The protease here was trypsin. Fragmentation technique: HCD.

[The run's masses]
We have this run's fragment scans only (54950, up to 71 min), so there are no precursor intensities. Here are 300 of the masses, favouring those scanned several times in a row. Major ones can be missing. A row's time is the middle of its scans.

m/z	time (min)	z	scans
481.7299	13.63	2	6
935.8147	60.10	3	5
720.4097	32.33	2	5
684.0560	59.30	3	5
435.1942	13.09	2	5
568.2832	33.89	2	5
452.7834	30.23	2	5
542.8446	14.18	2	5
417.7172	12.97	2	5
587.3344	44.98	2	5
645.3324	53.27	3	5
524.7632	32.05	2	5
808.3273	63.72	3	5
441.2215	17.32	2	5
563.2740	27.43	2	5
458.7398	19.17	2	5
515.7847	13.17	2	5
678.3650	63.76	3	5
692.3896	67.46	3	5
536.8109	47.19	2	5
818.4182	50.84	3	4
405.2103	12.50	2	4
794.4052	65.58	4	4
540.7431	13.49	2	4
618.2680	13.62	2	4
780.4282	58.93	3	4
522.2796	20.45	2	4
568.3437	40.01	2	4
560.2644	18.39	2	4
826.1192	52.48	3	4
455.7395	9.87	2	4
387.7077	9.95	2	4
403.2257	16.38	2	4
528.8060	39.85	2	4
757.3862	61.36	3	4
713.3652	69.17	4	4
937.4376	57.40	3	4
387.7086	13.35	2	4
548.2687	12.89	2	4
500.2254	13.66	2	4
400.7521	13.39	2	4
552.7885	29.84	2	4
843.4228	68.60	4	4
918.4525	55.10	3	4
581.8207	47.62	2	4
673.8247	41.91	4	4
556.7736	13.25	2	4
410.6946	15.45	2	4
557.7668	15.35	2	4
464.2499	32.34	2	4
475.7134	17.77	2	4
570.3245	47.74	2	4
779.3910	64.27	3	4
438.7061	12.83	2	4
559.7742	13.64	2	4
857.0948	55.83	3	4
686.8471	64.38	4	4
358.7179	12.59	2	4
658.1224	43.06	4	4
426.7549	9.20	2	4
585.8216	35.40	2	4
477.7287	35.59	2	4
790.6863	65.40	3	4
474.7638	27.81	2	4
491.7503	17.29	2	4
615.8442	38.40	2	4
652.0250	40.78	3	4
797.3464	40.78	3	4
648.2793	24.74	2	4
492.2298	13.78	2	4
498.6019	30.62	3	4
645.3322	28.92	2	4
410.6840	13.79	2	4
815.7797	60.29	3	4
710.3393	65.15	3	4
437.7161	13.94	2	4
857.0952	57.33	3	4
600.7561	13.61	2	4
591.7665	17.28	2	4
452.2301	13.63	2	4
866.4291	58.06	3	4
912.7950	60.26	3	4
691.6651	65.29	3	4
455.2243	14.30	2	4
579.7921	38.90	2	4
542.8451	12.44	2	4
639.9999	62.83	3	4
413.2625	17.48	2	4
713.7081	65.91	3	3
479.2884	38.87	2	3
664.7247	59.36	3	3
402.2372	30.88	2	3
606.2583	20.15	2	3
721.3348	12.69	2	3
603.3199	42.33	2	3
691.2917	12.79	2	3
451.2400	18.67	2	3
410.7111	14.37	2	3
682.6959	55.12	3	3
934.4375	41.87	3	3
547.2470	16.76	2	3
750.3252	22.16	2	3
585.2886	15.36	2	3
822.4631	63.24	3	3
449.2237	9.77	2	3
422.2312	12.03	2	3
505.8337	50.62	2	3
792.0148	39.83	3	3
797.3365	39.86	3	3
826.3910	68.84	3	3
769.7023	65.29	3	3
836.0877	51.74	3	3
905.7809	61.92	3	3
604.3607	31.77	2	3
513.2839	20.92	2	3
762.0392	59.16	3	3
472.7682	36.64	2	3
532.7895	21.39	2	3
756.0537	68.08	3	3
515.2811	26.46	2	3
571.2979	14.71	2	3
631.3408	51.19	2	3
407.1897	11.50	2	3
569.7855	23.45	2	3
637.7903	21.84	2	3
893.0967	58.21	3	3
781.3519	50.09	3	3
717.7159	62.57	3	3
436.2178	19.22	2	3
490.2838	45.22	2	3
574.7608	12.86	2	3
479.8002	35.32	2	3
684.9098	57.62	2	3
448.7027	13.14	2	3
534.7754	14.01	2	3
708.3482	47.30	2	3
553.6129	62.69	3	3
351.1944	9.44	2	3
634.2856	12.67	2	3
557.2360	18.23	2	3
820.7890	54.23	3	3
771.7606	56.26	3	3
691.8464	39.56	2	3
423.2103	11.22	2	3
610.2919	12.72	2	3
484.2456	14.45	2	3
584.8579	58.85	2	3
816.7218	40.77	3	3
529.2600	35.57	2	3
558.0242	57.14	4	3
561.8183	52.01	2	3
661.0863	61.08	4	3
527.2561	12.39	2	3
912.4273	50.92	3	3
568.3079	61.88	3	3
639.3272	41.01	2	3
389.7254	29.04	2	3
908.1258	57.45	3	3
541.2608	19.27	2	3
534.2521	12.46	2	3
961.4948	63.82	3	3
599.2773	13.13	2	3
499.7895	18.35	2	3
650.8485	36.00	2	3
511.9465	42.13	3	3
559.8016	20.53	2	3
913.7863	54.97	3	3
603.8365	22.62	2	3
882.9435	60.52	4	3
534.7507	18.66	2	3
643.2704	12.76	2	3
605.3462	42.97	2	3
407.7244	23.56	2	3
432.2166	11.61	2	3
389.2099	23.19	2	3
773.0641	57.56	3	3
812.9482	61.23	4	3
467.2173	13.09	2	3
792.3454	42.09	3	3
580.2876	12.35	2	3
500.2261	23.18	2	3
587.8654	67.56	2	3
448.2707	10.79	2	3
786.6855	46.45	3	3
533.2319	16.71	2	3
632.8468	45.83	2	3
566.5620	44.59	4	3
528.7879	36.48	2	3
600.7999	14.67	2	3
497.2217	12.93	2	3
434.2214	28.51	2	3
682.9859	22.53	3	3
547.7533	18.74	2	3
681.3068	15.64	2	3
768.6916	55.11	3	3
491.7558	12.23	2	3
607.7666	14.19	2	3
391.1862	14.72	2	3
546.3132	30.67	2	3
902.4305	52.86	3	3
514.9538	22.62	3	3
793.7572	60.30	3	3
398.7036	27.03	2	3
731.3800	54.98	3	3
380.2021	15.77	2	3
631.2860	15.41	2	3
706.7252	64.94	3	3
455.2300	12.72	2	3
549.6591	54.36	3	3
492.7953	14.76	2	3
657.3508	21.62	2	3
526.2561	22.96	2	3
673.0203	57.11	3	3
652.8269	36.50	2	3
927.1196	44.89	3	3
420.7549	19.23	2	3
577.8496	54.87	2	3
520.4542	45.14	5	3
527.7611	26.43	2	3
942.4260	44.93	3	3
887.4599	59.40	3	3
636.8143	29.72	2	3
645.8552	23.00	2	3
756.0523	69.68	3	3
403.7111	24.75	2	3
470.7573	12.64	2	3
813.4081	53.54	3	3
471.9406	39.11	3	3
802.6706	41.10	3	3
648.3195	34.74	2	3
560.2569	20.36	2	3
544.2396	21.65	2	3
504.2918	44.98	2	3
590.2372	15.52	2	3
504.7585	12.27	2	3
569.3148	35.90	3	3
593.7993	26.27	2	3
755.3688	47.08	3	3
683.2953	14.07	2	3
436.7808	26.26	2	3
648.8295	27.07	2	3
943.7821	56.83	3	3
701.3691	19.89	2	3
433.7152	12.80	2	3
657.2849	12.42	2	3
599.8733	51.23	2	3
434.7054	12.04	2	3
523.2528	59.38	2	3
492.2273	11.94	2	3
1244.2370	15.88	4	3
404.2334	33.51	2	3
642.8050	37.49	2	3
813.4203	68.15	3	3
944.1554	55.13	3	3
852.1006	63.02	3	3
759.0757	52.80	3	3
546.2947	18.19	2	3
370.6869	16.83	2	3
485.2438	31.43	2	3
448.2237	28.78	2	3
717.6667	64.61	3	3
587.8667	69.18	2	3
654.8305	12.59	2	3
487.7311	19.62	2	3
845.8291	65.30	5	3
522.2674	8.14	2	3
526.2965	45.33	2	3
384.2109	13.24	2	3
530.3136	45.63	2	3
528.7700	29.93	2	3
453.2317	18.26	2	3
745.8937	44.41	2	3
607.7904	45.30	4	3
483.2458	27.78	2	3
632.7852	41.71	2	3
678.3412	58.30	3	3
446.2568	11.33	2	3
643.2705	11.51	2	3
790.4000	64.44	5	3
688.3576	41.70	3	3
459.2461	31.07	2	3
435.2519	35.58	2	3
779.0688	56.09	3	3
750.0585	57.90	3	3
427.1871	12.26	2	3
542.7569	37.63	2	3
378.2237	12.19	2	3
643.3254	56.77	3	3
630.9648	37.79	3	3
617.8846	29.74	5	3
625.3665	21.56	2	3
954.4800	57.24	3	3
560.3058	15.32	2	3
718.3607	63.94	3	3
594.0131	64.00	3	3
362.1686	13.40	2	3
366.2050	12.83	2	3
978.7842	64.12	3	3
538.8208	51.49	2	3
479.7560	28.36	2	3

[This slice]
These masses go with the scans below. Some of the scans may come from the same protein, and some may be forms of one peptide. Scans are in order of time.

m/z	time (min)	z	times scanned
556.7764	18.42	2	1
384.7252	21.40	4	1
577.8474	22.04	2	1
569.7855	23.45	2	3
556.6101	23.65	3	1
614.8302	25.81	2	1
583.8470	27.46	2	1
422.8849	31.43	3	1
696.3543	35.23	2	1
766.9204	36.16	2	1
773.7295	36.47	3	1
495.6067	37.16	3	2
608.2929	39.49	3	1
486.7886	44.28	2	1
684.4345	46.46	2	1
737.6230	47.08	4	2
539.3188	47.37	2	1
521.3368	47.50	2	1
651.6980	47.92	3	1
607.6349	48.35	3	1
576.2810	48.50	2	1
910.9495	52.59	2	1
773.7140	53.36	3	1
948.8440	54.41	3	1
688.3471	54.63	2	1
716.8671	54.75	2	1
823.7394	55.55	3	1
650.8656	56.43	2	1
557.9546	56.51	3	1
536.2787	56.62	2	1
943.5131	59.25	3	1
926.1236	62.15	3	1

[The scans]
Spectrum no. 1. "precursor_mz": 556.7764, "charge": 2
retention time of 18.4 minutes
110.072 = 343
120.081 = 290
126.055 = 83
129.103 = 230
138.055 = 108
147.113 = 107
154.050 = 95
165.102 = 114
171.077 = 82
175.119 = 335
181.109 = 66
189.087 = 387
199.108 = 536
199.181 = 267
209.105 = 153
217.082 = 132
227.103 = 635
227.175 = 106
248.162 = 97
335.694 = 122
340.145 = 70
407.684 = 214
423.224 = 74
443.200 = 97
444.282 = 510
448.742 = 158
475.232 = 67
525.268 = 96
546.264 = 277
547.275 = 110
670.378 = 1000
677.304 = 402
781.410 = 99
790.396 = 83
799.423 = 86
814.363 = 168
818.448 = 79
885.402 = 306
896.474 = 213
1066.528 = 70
Peptide candidates:
- SEPEPEPVTK | 99%
Assigned peaks: 129.10 y1-H2O, 147.11 y1, 189.09 a2, 217.08 b2, 248.16 y2, 335.69 y6(2+), 423.22 int. PEPV, 444.28 y4, 448.74 y8(2+), 670.38 y6, 781.41 y7-H2O, 799.42 y7, 896.47 y8

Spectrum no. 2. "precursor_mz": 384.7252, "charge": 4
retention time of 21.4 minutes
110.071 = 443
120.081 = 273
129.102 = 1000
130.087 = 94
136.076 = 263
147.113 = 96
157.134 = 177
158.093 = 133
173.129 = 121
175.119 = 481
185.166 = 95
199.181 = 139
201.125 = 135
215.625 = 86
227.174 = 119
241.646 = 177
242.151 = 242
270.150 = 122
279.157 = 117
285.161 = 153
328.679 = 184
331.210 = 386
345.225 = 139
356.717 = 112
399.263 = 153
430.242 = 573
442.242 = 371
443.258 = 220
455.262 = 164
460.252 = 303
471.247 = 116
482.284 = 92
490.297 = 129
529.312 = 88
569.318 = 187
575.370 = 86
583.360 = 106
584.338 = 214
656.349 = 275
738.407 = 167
Peptide candidates:
- KLPVHHIPGPEGVR | 90%
Assigned peaks: 110.07 H immonium, 158.09 y1-NH3, 175.12 y1, 270.15 y5-H2O(2+), 279.16 y5(2+), 331.21 y3, 356.72 b6(2+), 442.24 y4-H2O, 460.25 y4, 471.25 int. PVHH, 490.30 b9(2+), 575.37 b5

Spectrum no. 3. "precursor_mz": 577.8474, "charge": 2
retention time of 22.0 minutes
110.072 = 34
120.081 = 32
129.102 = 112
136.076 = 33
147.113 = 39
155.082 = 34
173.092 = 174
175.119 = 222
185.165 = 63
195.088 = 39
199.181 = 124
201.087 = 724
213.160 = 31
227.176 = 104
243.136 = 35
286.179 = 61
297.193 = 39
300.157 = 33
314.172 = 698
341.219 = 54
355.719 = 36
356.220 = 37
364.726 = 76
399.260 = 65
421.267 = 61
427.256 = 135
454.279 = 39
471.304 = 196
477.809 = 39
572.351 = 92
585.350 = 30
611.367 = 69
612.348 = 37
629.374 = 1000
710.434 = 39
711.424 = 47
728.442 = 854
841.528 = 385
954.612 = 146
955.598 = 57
Peptide candidates:
- AELLVGTPAKR | 99%
Assigned peaks: 173.09 a2, 175.12 y1, 185.17 int. LV-CO, 199.18 int. LL-CO, 201.09 b2, 213.16 int. LV, 227.18 int. LL, 243.14 int. EL, 286.18 a3, 297.19 int. PAK, 314.17 b3, 355.72 y7-H2O(2+), 356.22 int. ELL, 364.73 y7(2+), 399.26 a4, 421.27 y8(2+), 427.26 b4, 454.28 y4-NH3, 471.30 y4, 477.81 y9(2+), 572.35 y5, 611.37 y6-H2O, 612.35 y6-NH3, 629.37 y6, 710.43 y7-H2O, 728.44 y7, 841.53 y8, 954.61 y9

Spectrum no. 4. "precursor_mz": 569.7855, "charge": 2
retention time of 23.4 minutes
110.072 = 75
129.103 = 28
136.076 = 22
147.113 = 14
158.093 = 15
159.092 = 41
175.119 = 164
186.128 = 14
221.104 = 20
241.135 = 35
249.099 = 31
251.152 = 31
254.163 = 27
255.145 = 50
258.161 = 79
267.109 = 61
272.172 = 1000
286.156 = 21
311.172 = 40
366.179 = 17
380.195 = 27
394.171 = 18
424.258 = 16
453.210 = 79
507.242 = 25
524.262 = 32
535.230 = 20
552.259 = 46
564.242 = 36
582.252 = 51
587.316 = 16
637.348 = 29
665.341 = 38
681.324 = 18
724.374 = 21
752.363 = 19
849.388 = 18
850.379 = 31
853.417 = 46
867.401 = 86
Peptide candidates:
- WVEHLSDPR | 99%
Assigned peaks: 110.07 H immonium, 158.09 y1-NH3, 159.09 W immonium, 175.12 y1, 249.10 int. EH-H2O, 251.15 int. HL, 254.16 y2-H2O, 255.15 y2-NH3, 258.16 a2, 267.11 int. EH, 272.17 y2, 286.16 b2, 366.18 int. VEH, 380.20 int. EHL, 453.21 int. HLSD, 524.26 a4, 552.26 b4, 587.32 y5, 637.35 a5, 665.34 b5, 724.37 y6, 849.39 b7-H2O, 853.42 y7, 867.40 b7

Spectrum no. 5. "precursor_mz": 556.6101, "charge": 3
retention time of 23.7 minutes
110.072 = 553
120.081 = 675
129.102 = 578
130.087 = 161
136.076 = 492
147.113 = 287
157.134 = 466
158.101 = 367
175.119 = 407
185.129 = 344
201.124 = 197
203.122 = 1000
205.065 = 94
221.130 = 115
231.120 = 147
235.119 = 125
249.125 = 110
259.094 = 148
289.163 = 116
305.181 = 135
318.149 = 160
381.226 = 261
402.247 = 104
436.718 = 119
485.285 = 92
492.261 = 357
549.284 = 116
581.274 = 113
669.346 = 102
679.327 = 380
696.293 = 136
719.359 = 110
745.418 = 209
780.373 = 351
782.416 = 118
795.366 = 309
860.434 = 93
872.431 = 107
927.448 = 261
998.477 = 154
Peptide candidates:
- MVEEYTGLHVQPHK | 90%
Assigned peaks: 110.07 H immonium, 129.10 y1-H2O, 130.09 y1-NH3, 136.08 Y immonium, 147.11 y1, 203.12 a2, 231.12 b2, 381.23 y3, 492.26 y4-NH3, 719.36 y12(2+), 745.42 y6
Further peaks fit a co-eluting peptide: LAFTGSTETGK (2+, m/z 556.28): 185.13 b2, 305.18 y3, 679.33 y7, 780.37 y8, 927.45 y9, 998.48 y10

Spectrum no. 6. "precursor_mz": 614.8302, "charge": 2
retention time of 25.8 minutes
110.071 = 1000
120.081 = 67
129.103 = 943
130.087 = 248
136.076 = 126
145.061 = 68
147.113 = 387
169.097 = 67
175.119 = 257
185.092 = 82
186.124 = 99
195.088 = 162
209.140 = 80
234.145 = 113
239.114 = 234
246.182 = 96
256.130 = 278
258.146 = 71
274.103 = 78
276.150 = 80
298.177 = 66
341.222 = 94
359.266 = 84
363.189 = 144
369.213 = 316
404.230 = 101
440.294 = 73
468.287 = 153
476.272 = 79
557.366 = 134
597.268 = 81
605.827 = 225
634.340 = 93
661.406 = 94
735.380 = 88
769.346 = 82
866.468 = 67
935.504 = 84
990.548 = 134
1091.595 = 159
Peptide candidates:
- HTGSVLSALSEK | 99%
Assigned peaks: 110.07 H immonium, 129.10 y1-H2O, 130.09 y1-NH3, 145.06 int. GS, 147.11 y1, 239.11 b2, 258.15 y2-H2O, 363.19 y3, 476.27 y4, 605.83 p-H2O(2+), 634.34 y6, 735.38 b8-H2O, 866.47 b9, 935.50 b10-H2O, 990.55 y10, 1091.60 y11

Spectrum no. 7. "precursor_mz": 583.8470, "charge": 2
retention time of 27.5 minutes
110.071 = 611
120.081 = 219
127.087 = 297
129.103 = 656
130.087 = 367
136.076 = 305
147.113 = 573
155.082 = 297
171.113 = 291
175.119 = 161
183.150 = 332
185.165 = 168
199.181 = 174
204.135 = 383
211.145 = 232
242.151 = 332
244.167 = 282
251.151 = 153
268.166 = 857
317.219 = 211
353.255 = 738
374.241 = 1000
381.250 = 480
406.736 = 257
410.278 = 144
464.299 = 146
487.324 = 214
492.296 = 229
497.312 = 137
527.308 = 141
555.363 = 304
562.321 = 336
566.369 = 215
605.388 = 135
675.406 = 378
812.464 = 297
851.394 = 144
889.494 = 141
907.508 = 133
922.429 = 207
Peptide candidates:
- LGALHISGGTIK | 99%
Assigned peaks: 110.07 H immonium, 129.10 y1-H2O, 130.09 y1-NH3, 147.11 y1, 171.11 b2, 242.15 b3, 406.74 y8(2+), 464.30 a5, 492.30 b5, 527.31 y11(2+), 562.32 y6, 675.41 y7, 812.46 y8, 889.49 b10-H2O, 907.51 b10

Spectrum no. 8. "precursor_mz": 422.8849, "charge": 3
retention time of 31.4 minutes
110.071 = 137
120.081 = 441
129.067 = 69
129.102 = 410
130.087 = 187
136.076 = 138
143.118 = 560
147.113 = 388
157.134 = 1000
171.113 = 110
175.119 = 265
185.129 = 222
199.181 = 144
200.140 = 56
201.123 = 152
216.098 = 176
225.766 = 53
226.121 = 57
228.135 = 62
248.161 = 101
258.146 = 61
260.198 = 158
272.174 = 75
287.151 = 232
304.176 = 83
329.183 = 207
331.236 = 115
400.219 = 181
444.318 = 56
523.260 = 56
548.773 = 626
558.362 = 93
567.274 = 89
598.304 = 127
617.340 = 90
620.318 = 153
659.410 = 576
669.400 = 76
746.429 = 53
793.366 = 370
Peptide candidates:
- AVFRPEFMNR | 98%
Assigned peaks: 120.08 F immonium, 143.12 a2, 171.11 b2, 175.12 y1, 548.77 y8(2+), 567.27 y4, 598.30 y9(2+), 793.37 y6

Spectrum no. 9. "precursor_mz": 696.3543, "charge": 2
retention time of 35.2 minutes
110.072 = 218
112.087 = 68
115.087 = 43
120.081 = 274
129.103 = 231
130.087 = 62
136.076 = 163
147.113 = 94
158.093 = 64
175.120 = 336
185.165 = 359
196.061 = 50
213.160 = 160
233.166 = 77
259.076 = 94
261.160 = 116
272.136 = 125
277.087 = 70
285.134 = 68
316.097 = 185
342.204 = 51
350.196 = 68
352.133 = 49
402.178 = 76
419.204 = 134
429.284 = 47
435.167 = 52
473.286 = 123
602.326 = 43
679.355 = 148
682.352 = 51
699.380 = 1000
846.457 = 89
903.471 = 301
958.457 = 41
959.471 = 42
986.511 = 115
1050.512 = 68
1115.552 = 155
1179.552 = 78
Peptide candidates:
- LVEM(+15.99)GFPEAQVR | 99%
Assigned peaks: 112.09 R-NH3 immonium, 120.08 F immonium, 158.09 y1-NH3, 175.12 y1, 185.17 a2, 213.16 b2, 259.08 int. EM(+15.99)-H2O, 277.09 int. EM(+15.99), 342.20 b3, 350.20 y6(2+), 352.13 int. M(+15.99)GF, 473.29 y4, 602.33 y5, 682.35 y6-NH3, 699.38 y6, 846.46 y7, 903.47 y8, 986.51 y9-CH4SO, 1050.51 y9, 1115.55 y10-CH4SO, 1179.55 y10

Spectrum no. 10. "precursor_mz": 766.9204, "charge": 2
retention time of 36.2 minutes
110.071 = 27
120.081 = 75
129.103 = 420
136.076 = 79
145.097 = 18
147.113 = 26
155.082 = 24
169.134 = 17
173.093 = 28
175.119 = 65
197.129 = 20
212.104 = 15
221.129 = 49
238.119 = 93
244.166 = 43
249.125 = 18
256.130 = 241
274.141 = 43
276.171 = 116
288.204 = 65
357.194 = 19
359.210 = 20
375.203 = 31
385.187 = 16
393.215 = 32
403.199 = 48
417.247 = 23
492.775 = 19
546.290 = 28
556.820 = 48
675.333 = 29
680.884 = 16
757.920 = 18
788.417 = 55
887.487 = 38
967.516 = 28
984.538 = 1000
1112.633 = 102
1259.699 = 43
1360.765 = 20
Peptide candidates:
- ATTFKPVLEEELR | 99%
Assigned peaks: 120.08 F immonium, 145.10 a2, 155.08 b2-H2O, 169.13 int. PV-CO, 173.09 b2, 175.12 y1, 197.13 int. PV, 221.13 int. TF-CO, 249.13 int. TF, 256.13 b3-H2O, 274.14 b3, 276.17 int. FK, 288.20 y2, 403.20 b4-H2O, 417.25 y3, 492.78 y8(2+), 546.29 y4, 556.82 y9(2+), 675.33 y5, 680.88 y11(2+), 757.92 p-H2O(2+), 788.42 y6, 887.49 y7, 967.52 y8-NH3, 984.54 y8, 1112.63 y9, 1259.70 y10

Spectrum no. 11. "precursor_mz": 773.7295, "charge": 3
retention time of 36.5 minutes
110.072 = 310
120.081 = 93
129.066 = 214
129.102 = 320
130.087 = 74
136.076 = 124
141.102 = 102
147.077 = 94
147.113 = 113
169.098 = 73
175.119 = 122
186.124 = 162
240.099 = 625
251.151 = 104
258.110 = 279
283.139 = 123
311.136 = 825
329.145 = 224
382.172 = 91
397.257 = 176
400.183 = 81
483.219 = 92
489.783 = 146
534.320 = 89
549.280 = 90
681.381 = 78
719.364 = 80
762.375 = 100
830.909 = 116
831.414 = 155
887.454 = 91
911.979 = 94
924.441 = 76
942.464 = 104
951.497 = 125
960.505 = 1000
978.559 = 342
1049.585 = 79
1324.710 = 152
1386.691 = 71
Peptide candidates:
- EQAAPPSNSLSSTAPSIFHHLK | 99%
Assigned peaks: 110.07 H immonium, 120.08 F immonium, 129.10 y1-H2O, 130.09 y1-NH3, 141.10 int. AP-CO, 147.11 y1, 169.10 int. AP, 240.10 b2-H2O, 251.15 int. HL, 258.11 b2, 311.14 b3-H2O, 329.15 b3, 382.17 b4-H2O, 397.26 y3, 400.18 b4, 483.22 int. PPSNS, 489.78 y8(2+), 534.32 y4, 681.38 y5, 719.36 int. PSIFHH, 911.98 y17(2+), 951.50 y18-H2O(2+), 960.51 y18(2+), 978.56 y8, 1049.59 y9, 1324.71 y12

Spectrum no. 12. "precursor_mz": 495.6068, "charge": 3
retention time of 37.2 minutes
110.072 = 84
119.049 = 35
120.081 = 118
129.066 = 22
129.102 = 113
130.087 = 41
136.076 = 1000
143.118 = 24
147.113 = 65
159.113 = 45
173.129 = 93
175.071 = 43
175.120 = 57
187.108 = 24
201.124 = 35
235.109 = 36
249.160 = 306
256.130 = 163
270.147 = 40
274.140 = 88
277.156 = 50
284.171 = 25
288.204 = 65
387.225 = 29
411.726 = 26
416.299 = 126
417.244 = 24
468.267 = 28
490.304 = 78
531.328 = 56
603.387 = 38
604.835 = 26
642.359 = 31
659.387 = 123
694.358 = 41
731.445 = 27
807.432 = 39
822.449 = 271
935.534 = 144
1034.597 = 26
Peptide candidates:
- YLSSVLYQDLRK | 99%
Assigned peaks: 129.10 y1-H2O, 130.09 y1-NH3, 136.08 Y immonium, 147.11 y1, 159.11 int. SV-CO, 173.13 int. LS-CO, 175.07 int. SS, 187.11 int. SV, 201.12 int. LS, 249.16 a2, 256.13 int. SSV-H2O, 274.14 int. SSV, 277.16 b2, 387.23 int. LSSV, 411.73 y6(2+), 416.30 y3, 468.27 y7(2+), 531.33 y4, 604.84 y10(2+), 642.36 y5-NH3, 659.39 y5, 822.45 y6, 935.53 y7, 1034.60 y8

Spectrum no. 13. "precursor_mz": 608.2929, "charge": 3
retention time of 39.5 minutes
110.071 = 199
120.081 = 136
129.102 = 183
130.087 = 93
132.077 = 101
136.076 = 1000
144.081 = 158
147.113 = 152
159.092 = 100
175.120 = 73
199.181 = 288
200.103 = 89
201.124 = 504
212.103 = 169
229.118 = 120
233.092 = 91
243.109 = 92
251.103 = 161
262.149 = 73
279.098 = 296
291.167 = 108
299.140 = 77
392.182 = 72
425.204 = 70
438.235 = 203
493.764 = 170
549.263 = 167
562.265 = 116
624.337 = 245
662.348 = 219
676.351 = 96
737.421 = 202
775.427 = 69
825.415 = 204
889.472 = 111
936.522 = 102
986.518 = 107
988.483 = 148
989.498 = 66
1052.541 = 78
Peptide candidates:
- LINQWNDTYLHYDK | 60%
Assigned peaks: 110.07 H immonium, 129.10 y1-H2O, 130.09 y1-NH3, 136.08 Y immonium, 147.11 y1, 159.09 W immonium, 199.18 a2, 425.20 y3, 562.27 y4
Further peaks fit a co-eluting peptide: YDAQISVFGSK (2+, m/z 607.80): 279.10 b2, 291.17 y3, 438.24 y4, 624.34 y6, 737.42 y7

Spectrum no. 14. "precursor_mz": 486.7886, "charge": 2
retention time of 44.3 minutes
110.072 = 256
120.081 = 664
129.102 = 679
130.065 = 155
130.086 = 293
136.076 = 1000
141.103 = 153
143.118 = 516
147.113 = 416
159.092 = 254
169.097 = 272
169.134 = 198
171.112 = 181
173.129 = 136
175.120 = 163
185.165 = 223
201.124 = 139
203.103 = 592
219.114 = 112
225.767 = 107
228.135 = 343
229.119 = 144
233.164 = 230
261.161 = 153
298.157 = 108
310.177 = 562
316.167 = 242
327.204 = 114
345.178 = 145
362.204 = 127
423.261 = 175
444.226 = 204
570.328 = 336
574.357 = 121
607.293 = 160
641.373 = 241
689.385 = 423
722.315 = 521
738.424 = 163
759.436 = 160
Peptide candidates:
- GLIDLVQSK | 99%
Assigned peaks: 129.10 y1-H2O, 130.09 y1-NH3, 143.12 a2, 147.11 y1, 171.11 b2, 345.18 y3-NH3, 362.20 y3, 574.36 y5, 689.39 y6

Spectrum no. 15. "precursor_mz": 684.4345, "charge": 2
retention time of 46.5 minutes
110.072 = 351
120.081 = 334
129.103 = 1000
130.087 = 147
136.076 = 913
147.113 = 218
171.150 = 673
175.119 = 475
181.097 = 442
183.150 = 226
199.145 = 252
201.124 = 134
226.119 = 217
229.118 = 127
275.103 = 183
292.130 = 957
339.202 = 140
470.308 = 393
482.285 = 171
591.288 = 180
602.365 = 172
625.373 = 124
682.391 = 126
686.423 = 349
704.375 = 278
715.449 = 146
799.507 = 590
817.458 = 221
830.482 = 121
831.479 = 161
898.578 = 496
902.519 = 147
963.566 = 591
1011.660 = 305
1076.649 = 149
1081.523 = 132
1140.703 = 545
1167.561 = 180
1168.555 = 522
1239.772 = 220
Peptide candidates:
- KVELVITSPLLR | 99%
Assigned peaks: 175.12 y1, 339.20 b3-H2O, 686.42 y6, 799.51 y7, 898.58 y8, 1011.66 y9, 1140.70 y10, 1239.77 y11

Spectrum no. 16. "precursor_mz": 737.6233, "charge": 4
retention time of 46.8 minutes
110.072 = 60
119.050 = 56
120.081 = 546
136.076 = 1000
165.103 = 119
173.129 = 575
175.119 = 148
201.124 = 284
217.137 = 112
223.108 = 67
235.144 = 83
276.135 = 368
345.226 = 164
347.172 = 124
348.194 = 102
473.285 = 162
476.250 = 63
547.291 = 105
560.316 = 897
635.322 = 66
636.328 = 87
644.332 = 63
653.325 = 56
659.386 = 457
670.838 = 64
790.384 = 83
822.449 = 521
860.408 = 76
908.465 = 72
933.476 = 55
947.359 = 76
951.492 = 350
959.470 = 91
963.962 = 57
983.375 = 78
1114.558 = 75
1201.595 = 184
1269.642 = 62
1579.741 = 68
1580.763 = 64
Peptide candidates:
- SLFQAPTGTGTHHAVLQSYEYVSQGLR | 99%
Assigned peaks: 110.07 H immonium, 120.08 F immonium, 136.08 Y immonium, 173.13 a2, 175.12 y1, 201.12 b2, 276.14 int. FQ, 345.23 y3, 347.17 int. FQA, 348.19 b3, 473.29 y4, 476.25 b4, 547.29 b5, 560.32 y5, 659.39 y6, 822.45 y7, 908.47 b18-H2O(2+), 933.48 y8-H2O, 951.49 y8, 1114.56 y9, 1201.60 y10

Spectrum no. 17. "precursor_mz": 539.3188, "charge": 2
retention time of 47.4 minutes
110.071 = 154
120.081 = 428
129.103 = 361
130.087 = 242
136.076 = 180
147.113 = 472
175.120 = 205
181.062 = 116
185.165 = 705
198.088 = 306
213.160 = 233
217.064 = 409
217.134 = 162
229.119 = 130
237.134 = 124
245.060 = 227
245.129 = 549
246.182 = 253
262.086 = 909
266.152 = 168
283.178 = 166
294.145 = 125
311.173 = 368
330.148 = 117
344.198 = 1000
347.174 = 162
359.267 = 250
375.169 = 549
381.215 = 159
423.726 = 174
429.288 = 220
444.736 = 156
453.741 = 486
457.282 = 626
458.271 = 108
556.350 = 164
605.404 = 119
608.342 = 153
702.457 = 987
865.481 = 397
Peptide candidates:
- LVGSLGGIFSK | 90%
Assigned peaks: 120.08 F immonium, 129.10 y1-H2O, 130.09 y1-NH3, 147.11 y1, 185.17 a2, 213.16 b2, 381.22 y3, 608.34 y6, 865.48 y9

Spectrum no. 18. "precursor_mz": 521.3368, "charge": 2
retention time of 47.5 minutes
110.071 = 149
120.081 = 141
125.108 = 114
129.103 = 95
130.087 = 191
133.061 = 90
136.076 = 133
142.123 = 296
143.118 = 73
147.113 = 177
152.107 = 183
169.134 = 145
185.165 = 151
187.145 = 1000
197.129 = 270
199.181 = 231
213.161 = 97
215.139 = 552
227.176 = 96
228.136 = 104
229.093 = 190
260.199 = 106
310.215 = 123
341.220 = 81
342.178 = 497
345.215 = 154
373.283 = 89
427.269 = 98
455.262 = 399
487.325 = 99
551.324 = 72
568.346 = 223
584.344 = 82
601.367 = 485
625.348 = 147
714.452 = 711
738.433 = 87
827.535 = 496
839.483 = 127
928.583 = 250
Peptide candidates:
- LTIINNLIK | 99%
Assigned peaks: 129.10 y1-H2O, 130.09 y1-NH3, 147.11 y1, 187.15 a2, 197.13 b2-H2O, 199.18 int. II-CO, 215.14 b2, 227.18 int. II, 228.14 int. IN, 229.09 int. NN, 260.20 y2, 310.22 b3-H2O, 341.22 int. IIN, 342.18 int. INN, 373.28 y3, 455.26 int. IINN, 487.33 y4, 584.34 y5-NH3, 601.37 y5, 714.45 y6, 827.54 y7, 928.58 y8

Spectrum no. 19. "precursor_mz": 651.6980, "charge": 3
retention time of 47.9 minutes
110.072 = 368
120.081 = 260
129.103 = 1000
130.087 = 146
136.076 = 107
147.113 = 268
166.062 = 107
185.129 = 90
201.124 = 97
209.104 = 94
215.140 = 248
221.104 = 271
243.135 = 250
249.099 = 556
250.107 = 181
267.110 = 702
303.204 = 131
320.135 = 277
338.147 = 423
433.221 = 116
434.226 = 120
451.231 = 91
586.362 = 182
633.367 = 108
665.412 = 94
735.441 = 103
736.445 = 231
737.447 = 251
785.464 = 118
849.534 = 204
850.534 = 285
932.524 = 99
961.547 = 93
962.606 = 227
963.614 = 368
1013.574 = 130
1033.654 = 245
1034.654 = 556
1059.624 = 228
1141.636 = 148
Peptide candidates:
- LEIASNALQDLSLRPQGK | 90%
Assigned peaks: 129.10 y1-H2O, 130.09 y1-NH3, 147.11 y1, 215.14 a2, 243.14 b2, 785.46 y7, 1013.57 y9, 1141.64 y10

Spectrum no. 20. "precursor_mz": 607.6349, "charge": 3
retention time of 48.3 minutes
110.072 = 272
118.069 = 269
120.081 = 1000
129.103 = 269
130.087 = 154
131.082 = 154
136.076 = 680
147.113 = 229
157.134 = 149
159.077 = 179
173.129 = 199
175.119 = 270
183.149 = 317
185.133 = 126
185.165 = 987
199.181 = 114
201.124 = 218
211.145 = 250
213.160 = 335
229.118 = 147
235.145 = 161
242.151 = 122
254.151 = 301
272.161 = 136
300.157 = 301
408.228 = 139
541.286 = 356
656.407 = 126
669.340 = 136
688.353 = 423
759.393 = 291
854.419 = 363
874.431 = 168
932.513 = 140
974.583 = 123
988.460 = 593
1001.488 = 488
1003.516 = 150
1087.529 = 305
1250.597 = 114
Peptide candidates:
- ASLADLYVNDAFGTAHR | 99%
Assigned peaks: 110.07 H immonium, 120.08 F immonium, 131.08 a2, 136.08 Y immonium, 159.08 b2, 173.13 int. SL-CO, 175.12 y1, 201.12 int. SL, 229.12 int. DL, 254.15 b3-H2O, 272.16 b3, 300.16 int. LAD, 541.29 y5, 688.35 y6, 759.39 y7, 988.46 y9, 1087.53 y10, 1250.60 y11

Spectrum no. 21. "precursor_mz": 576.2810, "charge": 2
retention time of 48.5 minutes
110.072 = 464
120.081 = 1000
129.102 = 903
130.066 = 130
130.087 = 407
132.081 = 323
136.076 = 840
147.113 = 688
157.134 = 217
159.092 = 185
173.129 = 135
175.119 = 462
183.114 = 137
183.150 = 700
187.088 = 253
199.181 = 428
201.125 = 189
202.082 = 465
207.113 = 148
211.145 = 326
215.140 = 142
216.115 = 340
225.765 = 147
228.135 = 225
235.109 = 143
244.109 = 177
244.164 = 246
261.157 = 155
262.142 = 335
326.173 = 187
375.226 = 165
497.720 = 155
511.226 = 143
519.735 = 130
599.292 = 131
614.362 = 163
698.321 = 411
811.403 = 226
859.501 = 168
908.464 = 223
Peptide candidates:
- GWPIDMAAYK | 85%
Assigned peaks: 129.10 y1-H2O, 130.09 y1-NH3, 136.08 Y immonium, 147.11 y1, 159.09 W immonium, 216.12 a2, 244.11 b2, 326.17 int. PID, 599.29 int. PIDMAA, 698.32 y6, 811.40 y7, 908.46 y8

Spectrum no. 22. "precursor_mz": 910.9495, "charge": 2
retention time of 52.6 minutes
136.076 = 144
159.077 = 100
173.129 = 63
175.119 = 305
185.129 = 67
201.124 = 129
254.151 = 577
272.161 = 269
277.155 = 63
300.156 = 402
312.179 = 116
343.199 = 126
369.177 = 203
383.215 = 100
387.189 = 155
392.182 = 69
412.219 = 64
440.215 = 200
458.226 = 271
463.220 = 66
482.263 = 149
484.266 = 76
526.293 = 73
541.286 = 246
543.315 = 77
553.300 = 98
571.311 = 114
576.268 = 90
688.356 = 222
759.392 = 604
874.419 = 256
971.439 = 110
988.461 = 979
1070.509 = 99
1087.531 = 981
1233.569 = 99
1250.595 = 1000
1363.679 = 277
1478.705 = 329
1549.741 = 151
Same neutral mass as scan 20, at another charge, but 4 min later. Recurring here: that scan's b3, y1, y5, y6, y7, y9, y10 and y11.
Peptide candidates:
- ASLADLYVNDAFGTAHR | 99%
Assigned peaks: 136.08 Y immonium, 159.08 b2, 173.13 int. SL-CO, 175.12 y1, 185.13 int. LA, 201.12 int. SL, 254.15 b3-H2O, 272.16 b3, 277.16 int. LY, 300.16 int. LAD, 312.18 y2, 343.20 b4, 383.22 y3, 387.19 int. SLAD, 392.18 int. DLY, 440.22 b5-H2O, 458.23 b5, 463.22 int. ADLY, 484.27 y4, 541.29 y5, 543.32 a6, 553.30 b6-H2O, 571.31 b6, 688.36 y6, 759.39 y7, 874.42 y8, 971.44 y9-NH3, 988.46 y9, 1070.51 y10-NH3, 1087.53 y10, 1233.57 y11-NH3, 1250.60 y11, 1363.68 y12, 1478.71 y13, 1549.74 y14

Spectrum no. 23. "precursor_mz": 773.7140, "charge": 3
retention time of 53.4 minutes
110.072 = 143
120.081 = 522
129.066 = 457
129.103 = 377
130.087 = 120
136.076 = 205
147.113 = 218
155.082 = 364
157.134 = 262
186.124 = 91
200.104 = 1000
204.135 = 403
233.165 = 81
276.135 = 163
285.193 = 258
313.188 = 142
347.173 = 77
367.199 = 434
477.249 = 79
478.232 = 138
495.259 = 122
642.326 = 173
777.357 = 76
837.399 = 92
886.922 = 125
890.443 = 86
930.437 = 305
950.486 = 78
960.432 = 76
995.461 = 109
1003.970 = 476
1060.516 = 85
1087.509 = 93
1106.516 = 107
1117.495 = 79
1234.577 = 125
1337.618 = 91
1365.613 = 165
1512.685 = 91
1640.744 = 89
Peptide candidates:
- GAAIFSGVDRDISEQMFQYGK | 90%
Assigned peaks: 120.08 F immonium, 129.07 b2, 129.10 y1-H2O, 130.09 y1-NH3, 136.08 Y immonium, 147.11 y1, 186.12 y2-H2O, 200.10 b3, 204.14 y2, 276.14 int. FQ, 285.19 a4, 313.19 b4, 367.20 y3, 477.25 y4-H2O, 478.23 y4-NH3, 495.26 y4, 642.33 y5, 886.92 y15(2+), 930.44 y16(2+), 995.46 y17-NH3(2+), 1003.97 y17(2+), 1060.52 y18(2+), 1087.51 y19-NH3(2+), 1117.50 y9

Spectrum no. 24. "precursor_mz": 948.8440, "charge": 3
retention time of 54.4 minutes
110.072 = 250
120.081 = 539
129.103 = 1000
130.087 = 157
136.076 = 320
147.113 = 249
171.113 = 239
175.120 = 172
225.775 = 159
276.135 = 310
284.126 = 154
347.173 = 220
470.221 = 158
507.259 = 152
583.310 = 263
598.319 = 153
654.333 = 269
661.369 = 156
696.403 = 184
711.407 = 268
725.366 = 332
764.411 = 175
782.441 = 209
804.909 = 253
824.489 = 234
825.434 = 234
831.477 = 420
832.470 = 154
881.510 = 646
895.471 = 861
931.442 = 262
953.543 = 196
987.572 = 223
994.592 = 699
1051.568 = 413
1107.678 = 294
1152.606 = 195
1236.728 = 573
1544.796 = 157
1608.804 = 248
Peptide candidates:
- GLIKPGESVLIEPTSGNTGVGLAFM(+15.99)AAAK | 90%
Assigned peaks: 120.08 F immonium, 129.10 y1-H2O, 130.09 y1-NH3, 147.11 y1, 171.11 b2, 284.13 int. PGE, 507.26 y5, 583.31 int. PGESVL, 654.33 y6, 661.37 y7-CH4SO, 725.37 y7, 782.44 b8, 804.91 y17(2+), 831.48 y9-CH4SO, 881.51 b9, 895.47 y9, 994.59 b10, 1051.57 y11, 1107.68 b11, 1152.61 y12, 1236.73 b12, 1608.80 y17

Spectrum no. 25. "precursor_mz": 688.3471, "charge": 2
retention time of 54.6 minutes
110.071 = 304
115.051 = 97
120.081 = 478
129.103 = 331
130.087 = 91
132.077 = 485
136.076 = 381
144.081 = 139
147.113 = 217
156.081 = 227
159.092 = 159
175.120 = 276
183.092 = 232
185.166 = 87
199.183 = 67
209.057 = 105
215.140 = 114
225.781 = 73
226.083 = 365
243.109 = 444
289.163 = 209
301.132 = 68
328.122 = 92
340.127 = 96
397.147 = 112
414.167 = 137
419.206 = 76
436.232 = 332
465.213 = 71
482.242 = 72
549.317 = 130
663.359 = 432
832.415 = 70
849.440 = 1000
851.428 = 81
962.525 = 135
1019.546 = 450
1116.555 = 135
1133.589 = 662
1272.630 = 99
Peptide candidates:
- NQNGIWNIFGGR | 99%
From: Alpha-amylase (LOC123061722, A0A3B6EJ50)
Assigned peaks: 115.05 int. GG, 120.08 F immonium, 159.09 W immonium, 175.12 y1, 226.08 b2-NH3, 243.11 b2, 289.16 y3, 301.13 int. WN, 340.13 b3-NH3, 397.15 b4-NH3, 419.21 y4-NH3, 436.23 y4, 549.32 y5, 663.36 y6, 832.42 y7-NH3, 849.44 y7, 962.53 y8, 1019.55 y9, 1116.56 y10-NH3, 1133.59 y10

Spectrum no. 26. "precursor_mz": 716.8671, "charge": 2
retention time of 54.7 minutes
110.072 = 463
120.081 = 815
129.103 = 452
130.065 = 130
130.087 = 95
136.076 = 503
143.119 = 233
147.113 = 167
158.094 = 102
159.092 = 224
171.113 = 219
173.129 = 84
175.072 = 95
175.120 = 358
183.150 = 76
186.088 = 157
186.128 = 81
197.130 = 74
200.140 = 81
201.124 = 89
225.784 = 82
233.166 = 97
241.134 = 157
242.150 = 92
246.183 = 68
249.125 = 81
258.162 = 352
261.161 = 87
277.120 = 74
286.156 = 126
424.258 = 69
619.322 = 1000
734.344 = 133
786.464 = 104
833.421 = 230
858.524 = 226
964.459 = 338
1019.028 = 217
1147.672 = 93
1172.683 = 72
Peptide candidates:
- GLANLMVDPEFAR | 99%
Assigned peaks: 120.08 F immonium, 143.12 a2, 158.09 y1-NH3, 171.11 b2, 175.12 y1, 186.09 int. AN, 242.15 b3, 249.13 int. EF-CO, 277.12 int. EF, 619.32 y5, 734.34 y6, 833.42 y7, 964.46 y8

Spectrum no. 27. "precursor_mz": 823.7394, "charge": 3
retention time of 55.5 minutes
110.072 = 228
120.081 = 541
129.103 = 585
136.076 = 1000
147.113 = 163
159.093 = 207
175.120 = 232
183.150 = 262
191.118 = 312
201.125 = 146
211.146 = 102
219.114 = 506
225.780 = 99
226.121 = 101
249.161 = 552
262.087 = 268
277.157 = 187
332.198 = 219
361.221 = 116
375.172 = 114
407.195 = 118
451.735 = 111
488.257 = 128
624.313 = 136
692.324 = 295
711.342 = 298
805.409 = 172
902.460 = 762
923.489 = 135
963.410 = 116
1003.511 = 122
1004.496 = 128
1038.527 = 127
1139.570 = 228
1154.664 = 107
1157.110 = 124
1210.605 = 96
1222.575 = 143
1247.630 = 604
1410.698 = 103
Peptide candidates:
- AFLASYYDKYPFTPLSEDVSR | 99%
Assigned peaks: 120.08 F immonium, 136.08 Y immonium, 175.12 y1, 183.15 int. PL-CO, 191.12 a2, 201.13 int. LS, 211.15 int. PL, 219.11 b2, 332.20 b3, 361.22 y3, 407.20 int. YDK, 451.74 y8(2+), 624.31 y11(2+), 692.32 y6, 805.41 y7, 902.46 y8, 1003.51 y9, 1222.58 b10, 1247.63 y11, 1410.70 y12

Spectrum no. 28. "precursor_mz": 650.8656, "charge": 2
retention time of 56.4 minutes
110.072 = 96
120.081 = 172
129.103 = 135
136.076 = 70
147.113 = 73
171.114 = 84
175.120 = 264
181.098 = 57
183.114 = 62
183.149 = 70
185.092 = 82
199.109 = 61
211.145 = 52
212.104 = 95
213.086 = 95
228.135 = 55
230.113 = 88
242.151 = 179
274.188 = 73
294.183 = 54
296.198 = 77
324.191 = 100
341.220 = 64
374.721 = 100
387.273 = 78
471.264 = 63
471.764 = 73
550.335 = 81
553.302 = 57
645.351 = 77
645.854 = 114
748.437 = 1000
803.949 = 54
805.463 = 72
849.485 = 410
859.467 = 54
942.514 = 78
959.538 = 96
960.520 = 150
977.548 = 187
Peptide candidates:
- (-17.03)-QVIQTPTYIVR | 99%
Assigned peaks: 136.08 Y immonium, 171.11 int. TP-CO, 175.12 y1, 181.10 int. TP-H2O, 183.11 a2, 199.11 int. TP, 212.10 int. QT-H2O, 230.11 int. QT, 242.15 int. IQ, 274.19 y2, 296.20 a3, 324.19 b3, 341.22 int. VIQ, 374.72 y6(2+), 387.27 y3, 550.34 y4, 553.30 b5, 748.44 y6, 849.49 y7, 959.54 y8-H2O, 960.52 y8-NH3, 977.55 y8

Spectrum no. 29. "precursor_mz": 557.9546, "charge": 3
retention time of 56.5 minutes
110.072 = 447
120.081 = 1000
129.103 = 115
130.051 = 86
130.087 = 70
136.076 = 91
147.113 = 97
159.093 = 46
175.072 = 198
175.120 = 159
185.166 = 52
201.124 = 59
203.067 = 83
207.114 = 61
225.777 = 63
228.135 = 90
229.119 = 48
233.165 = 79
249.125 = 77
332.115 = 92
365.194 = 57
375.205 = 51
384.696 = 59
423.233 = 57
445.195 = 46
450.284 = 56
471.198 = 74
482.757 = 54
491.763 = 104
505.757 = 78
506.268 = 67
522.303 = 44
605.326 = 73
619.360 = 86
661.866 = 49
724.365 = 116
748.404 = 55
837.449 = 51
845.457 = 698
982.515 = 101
Peptide candidates:
- DSFLNLHPEISMLR | 99%
Assigned peaks: 110.07 H immonium, 120.08 F immonium, 175.07 a2, 175.12 y1, 201.12 int. IS, 203.07 b2, 228.14 int. LN, 365.19 int. NLH, 375.21 int. FLN, 423.23 y7(2+), 482.76 y8-H2O(2+), 491.76 y8(2+), 605.33 y10(2+), 619.36 y5, 661.87 y11(2+), 748.40 y6, 845.46 y7, 982.52 y8

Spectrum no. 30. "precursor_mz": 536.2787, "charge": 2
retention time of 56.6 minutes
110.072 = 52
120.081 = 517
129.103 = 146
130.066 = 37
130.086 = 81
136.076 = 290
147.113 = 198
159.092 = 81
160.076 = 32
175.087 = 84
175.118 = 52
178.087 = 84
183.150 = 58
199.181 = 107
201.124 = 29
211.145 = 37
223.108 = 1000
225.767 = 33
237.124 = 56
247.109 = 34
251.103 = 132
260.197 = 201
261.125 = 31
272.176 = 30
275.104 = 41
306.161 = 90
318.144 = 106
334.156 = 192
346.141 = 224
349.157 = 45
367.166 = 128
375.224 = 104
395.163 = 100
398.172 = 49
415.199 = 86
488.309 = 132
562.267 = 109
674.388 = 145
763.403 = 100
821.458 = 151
Peptide candidates:
- SYFWLDIK | 99%
Assigned peaks: 120.08 F immonium, 129.10 y1-H2O, 130.09 y1-NH3, 136.08 Y immonium, 147.11 y1, 159.09 W immonium, 223.11 a2, 251.10 b2, 260.20 y2, 306.16 int. FW-CO, 334.16 int. FW, 375.22 y3, 398.17 b3, 415.20 int. WLD, 488.31 y4, 562.27 int. FWLD, 674.39 y5, 821.46 y6

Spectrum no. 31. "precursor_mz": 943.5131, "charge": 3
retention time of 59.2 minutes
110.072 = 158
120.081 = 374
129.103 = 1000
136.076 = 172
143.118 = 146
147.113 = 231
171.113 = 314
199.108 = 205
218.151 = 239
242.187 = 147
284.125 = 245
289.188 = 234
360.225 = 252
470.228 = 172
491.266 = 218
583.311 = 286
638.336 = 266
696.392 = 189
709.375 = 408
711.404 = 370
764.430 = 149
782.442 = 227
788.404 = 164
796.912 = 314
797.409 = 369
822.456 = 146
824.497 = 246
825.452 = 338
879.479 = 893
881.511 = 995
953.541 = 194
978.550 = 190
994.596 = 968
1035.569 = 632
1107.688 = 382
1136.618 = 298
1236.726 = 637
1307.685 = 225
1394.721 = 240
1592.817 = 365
Compared with scan 24, the neutral mass is about 15.99 Da lighter. Shared peaks include scan 24's b2, b8, b9, b10, b11, b12 and y1. Moved by the same mass: scan 24's y5 to 491.27, y6 to 638.34, y7 to 709.38, y9 to 879.48, y11 to 1035.57.
Peptide candidates:
- GLIKPGESVLIEPTSGNTGVGLAFMAAAK | 99%
Assigned peaks: 120.08 F immonium, 129.10 y1-H2O, 143.12 a2, 147.11 y1, 171.11 b2, 199.11 int. PT, 218.15 y2, 242.19 int. IK, 284.13 int. PGE, 289.19 y3, 360.23 y4, 470.23 int. PGESV, 491.27 y5, 583.31 int. PGESVL, 638.34 y6, 709.38 y7, 764.43 b8-H2O, 782.44 b8, 788.40 y17-NH3(2+), 796.91 y17(2+), 797.41 y17(2+) M+1, 822.46 y8, 879.48 y9, 881.51 b9, 978.55 y10, 994.60 b10, 1035.57 y11, 1107.69 b11, 1136.62 y12, 1236.73 b12, 1307.69 y14, 1394.72 y15, 1592.82 y17

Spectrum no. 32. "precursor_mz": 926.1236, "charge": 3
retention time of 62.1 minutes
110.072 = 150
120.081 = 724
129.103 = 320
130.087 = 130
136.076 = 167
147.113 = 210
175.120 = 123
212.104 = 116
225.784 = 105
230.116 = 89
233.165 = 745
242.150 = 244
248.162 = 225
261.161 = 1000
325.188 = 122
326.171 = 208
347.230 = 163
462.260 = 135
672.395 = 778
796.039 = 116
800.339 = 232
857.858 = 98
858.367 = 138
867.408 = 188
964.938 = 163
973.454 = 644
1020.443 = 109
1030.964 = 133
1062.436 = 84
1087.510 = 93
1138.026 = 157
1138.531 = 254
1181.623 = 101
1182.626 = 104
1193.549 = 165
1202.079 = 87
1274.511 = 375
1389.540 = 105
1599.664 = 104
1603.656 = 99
Peptide candidates:
- LFIQTIDPDHEDRFDFDPLDVTK | 99%
Assigned peaks: 110.07 H immonium, 120.08 F immonium, 129.10 y1-H2O, 130.09 y1-NH3, 147.11 y1, 212.10 int. QT-H2O, 230.12 int. QT, 233.17 a2, 242.15 int. IQ, 248.16 y2, 261.16 b2, 326.17 int. IDP, 347.23 y3, 462.26 y4, 672.40 y6, 867.41 y14(2+), 964.94 y16-NH3(2+), 973.45 y16(2+), 1030.96 y17(2+), 1087.51 y18(2+), 1138.03 y19(2+), 1138.53 y19(2+) M+1, 1193.55 y20-NH3(2+)

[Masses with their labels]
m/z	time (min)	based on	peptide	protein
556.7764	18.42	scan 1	SEPEPEPVTK	-
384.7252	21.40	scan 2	KLPVHHIPGPEGVR	-
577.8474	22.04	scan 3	AELLVGTPAKR	-
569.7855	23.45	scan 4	WVEHLSDPR	-
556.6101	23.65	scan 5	MVEEYTGLHVQPHK	-
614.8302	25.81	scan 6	HTGSVLSALSEK	-
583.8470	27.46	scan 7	LGALHISGGTIK	-
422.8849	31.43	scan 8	AVFRPEFMNR	-
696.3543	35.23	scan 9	LVEM(+15.99)GFPEAQVR	-
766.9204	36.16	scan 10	ATTFKPVLEEELR	-
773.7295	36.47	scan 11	EQAAPPSNSLSSTAPSIFHHLK	-
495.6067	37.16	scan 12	YLSSVLYQDLRK	-
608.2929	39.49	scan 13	LINQWNDTYLHYDK (uncertain)	-
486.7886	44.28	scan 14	GLIDLVQSK	-
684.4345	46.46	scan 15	KVELVITSPLLR	-
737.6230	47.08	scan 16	SLFQAPTGTGTHHAVLQSYEYVSQGLR	-
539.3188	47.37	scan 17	LVGSLGGIFSK	-
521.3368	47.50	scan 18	LTIINNLIK	-
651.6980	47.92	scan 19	LEIASNALQDLSLRPQGK	-
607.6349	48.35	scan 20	ASLADLYVNDAFGTAHR	-
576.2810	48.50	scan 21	GWPIDMAAYK	-
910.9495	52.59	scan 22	ASLADLYVNDAFGTAHR	-
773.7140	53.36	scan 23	GAAIFSGVDRDISEQMFQYGK	-
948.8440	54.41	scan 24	GLIKPGESVLIEPTSGNTGVGLAFM(+15.99)AAAK	-
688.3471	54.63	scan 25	NQNGIWNIFGGR	Alpha-amylase (A0A3B6EJ50)
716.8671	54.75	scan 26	GLANLMVDPEFAR	-
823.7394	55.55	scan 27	AFLASYYDKYPFTPLSEDVSR	-
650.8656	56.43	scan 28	(-17.03)-QVIQTPTYIVR	-
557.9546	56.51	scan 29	DSFLNLHPEISMLR	-
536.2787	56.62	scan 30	SYFWLDIK	-
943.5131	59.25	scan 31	GLIKPGESVLIEPTSGNTGVGLAFMAAAK	-
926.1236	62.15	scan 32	LFIQTIDPDHEDRFDFDPLDVTK	-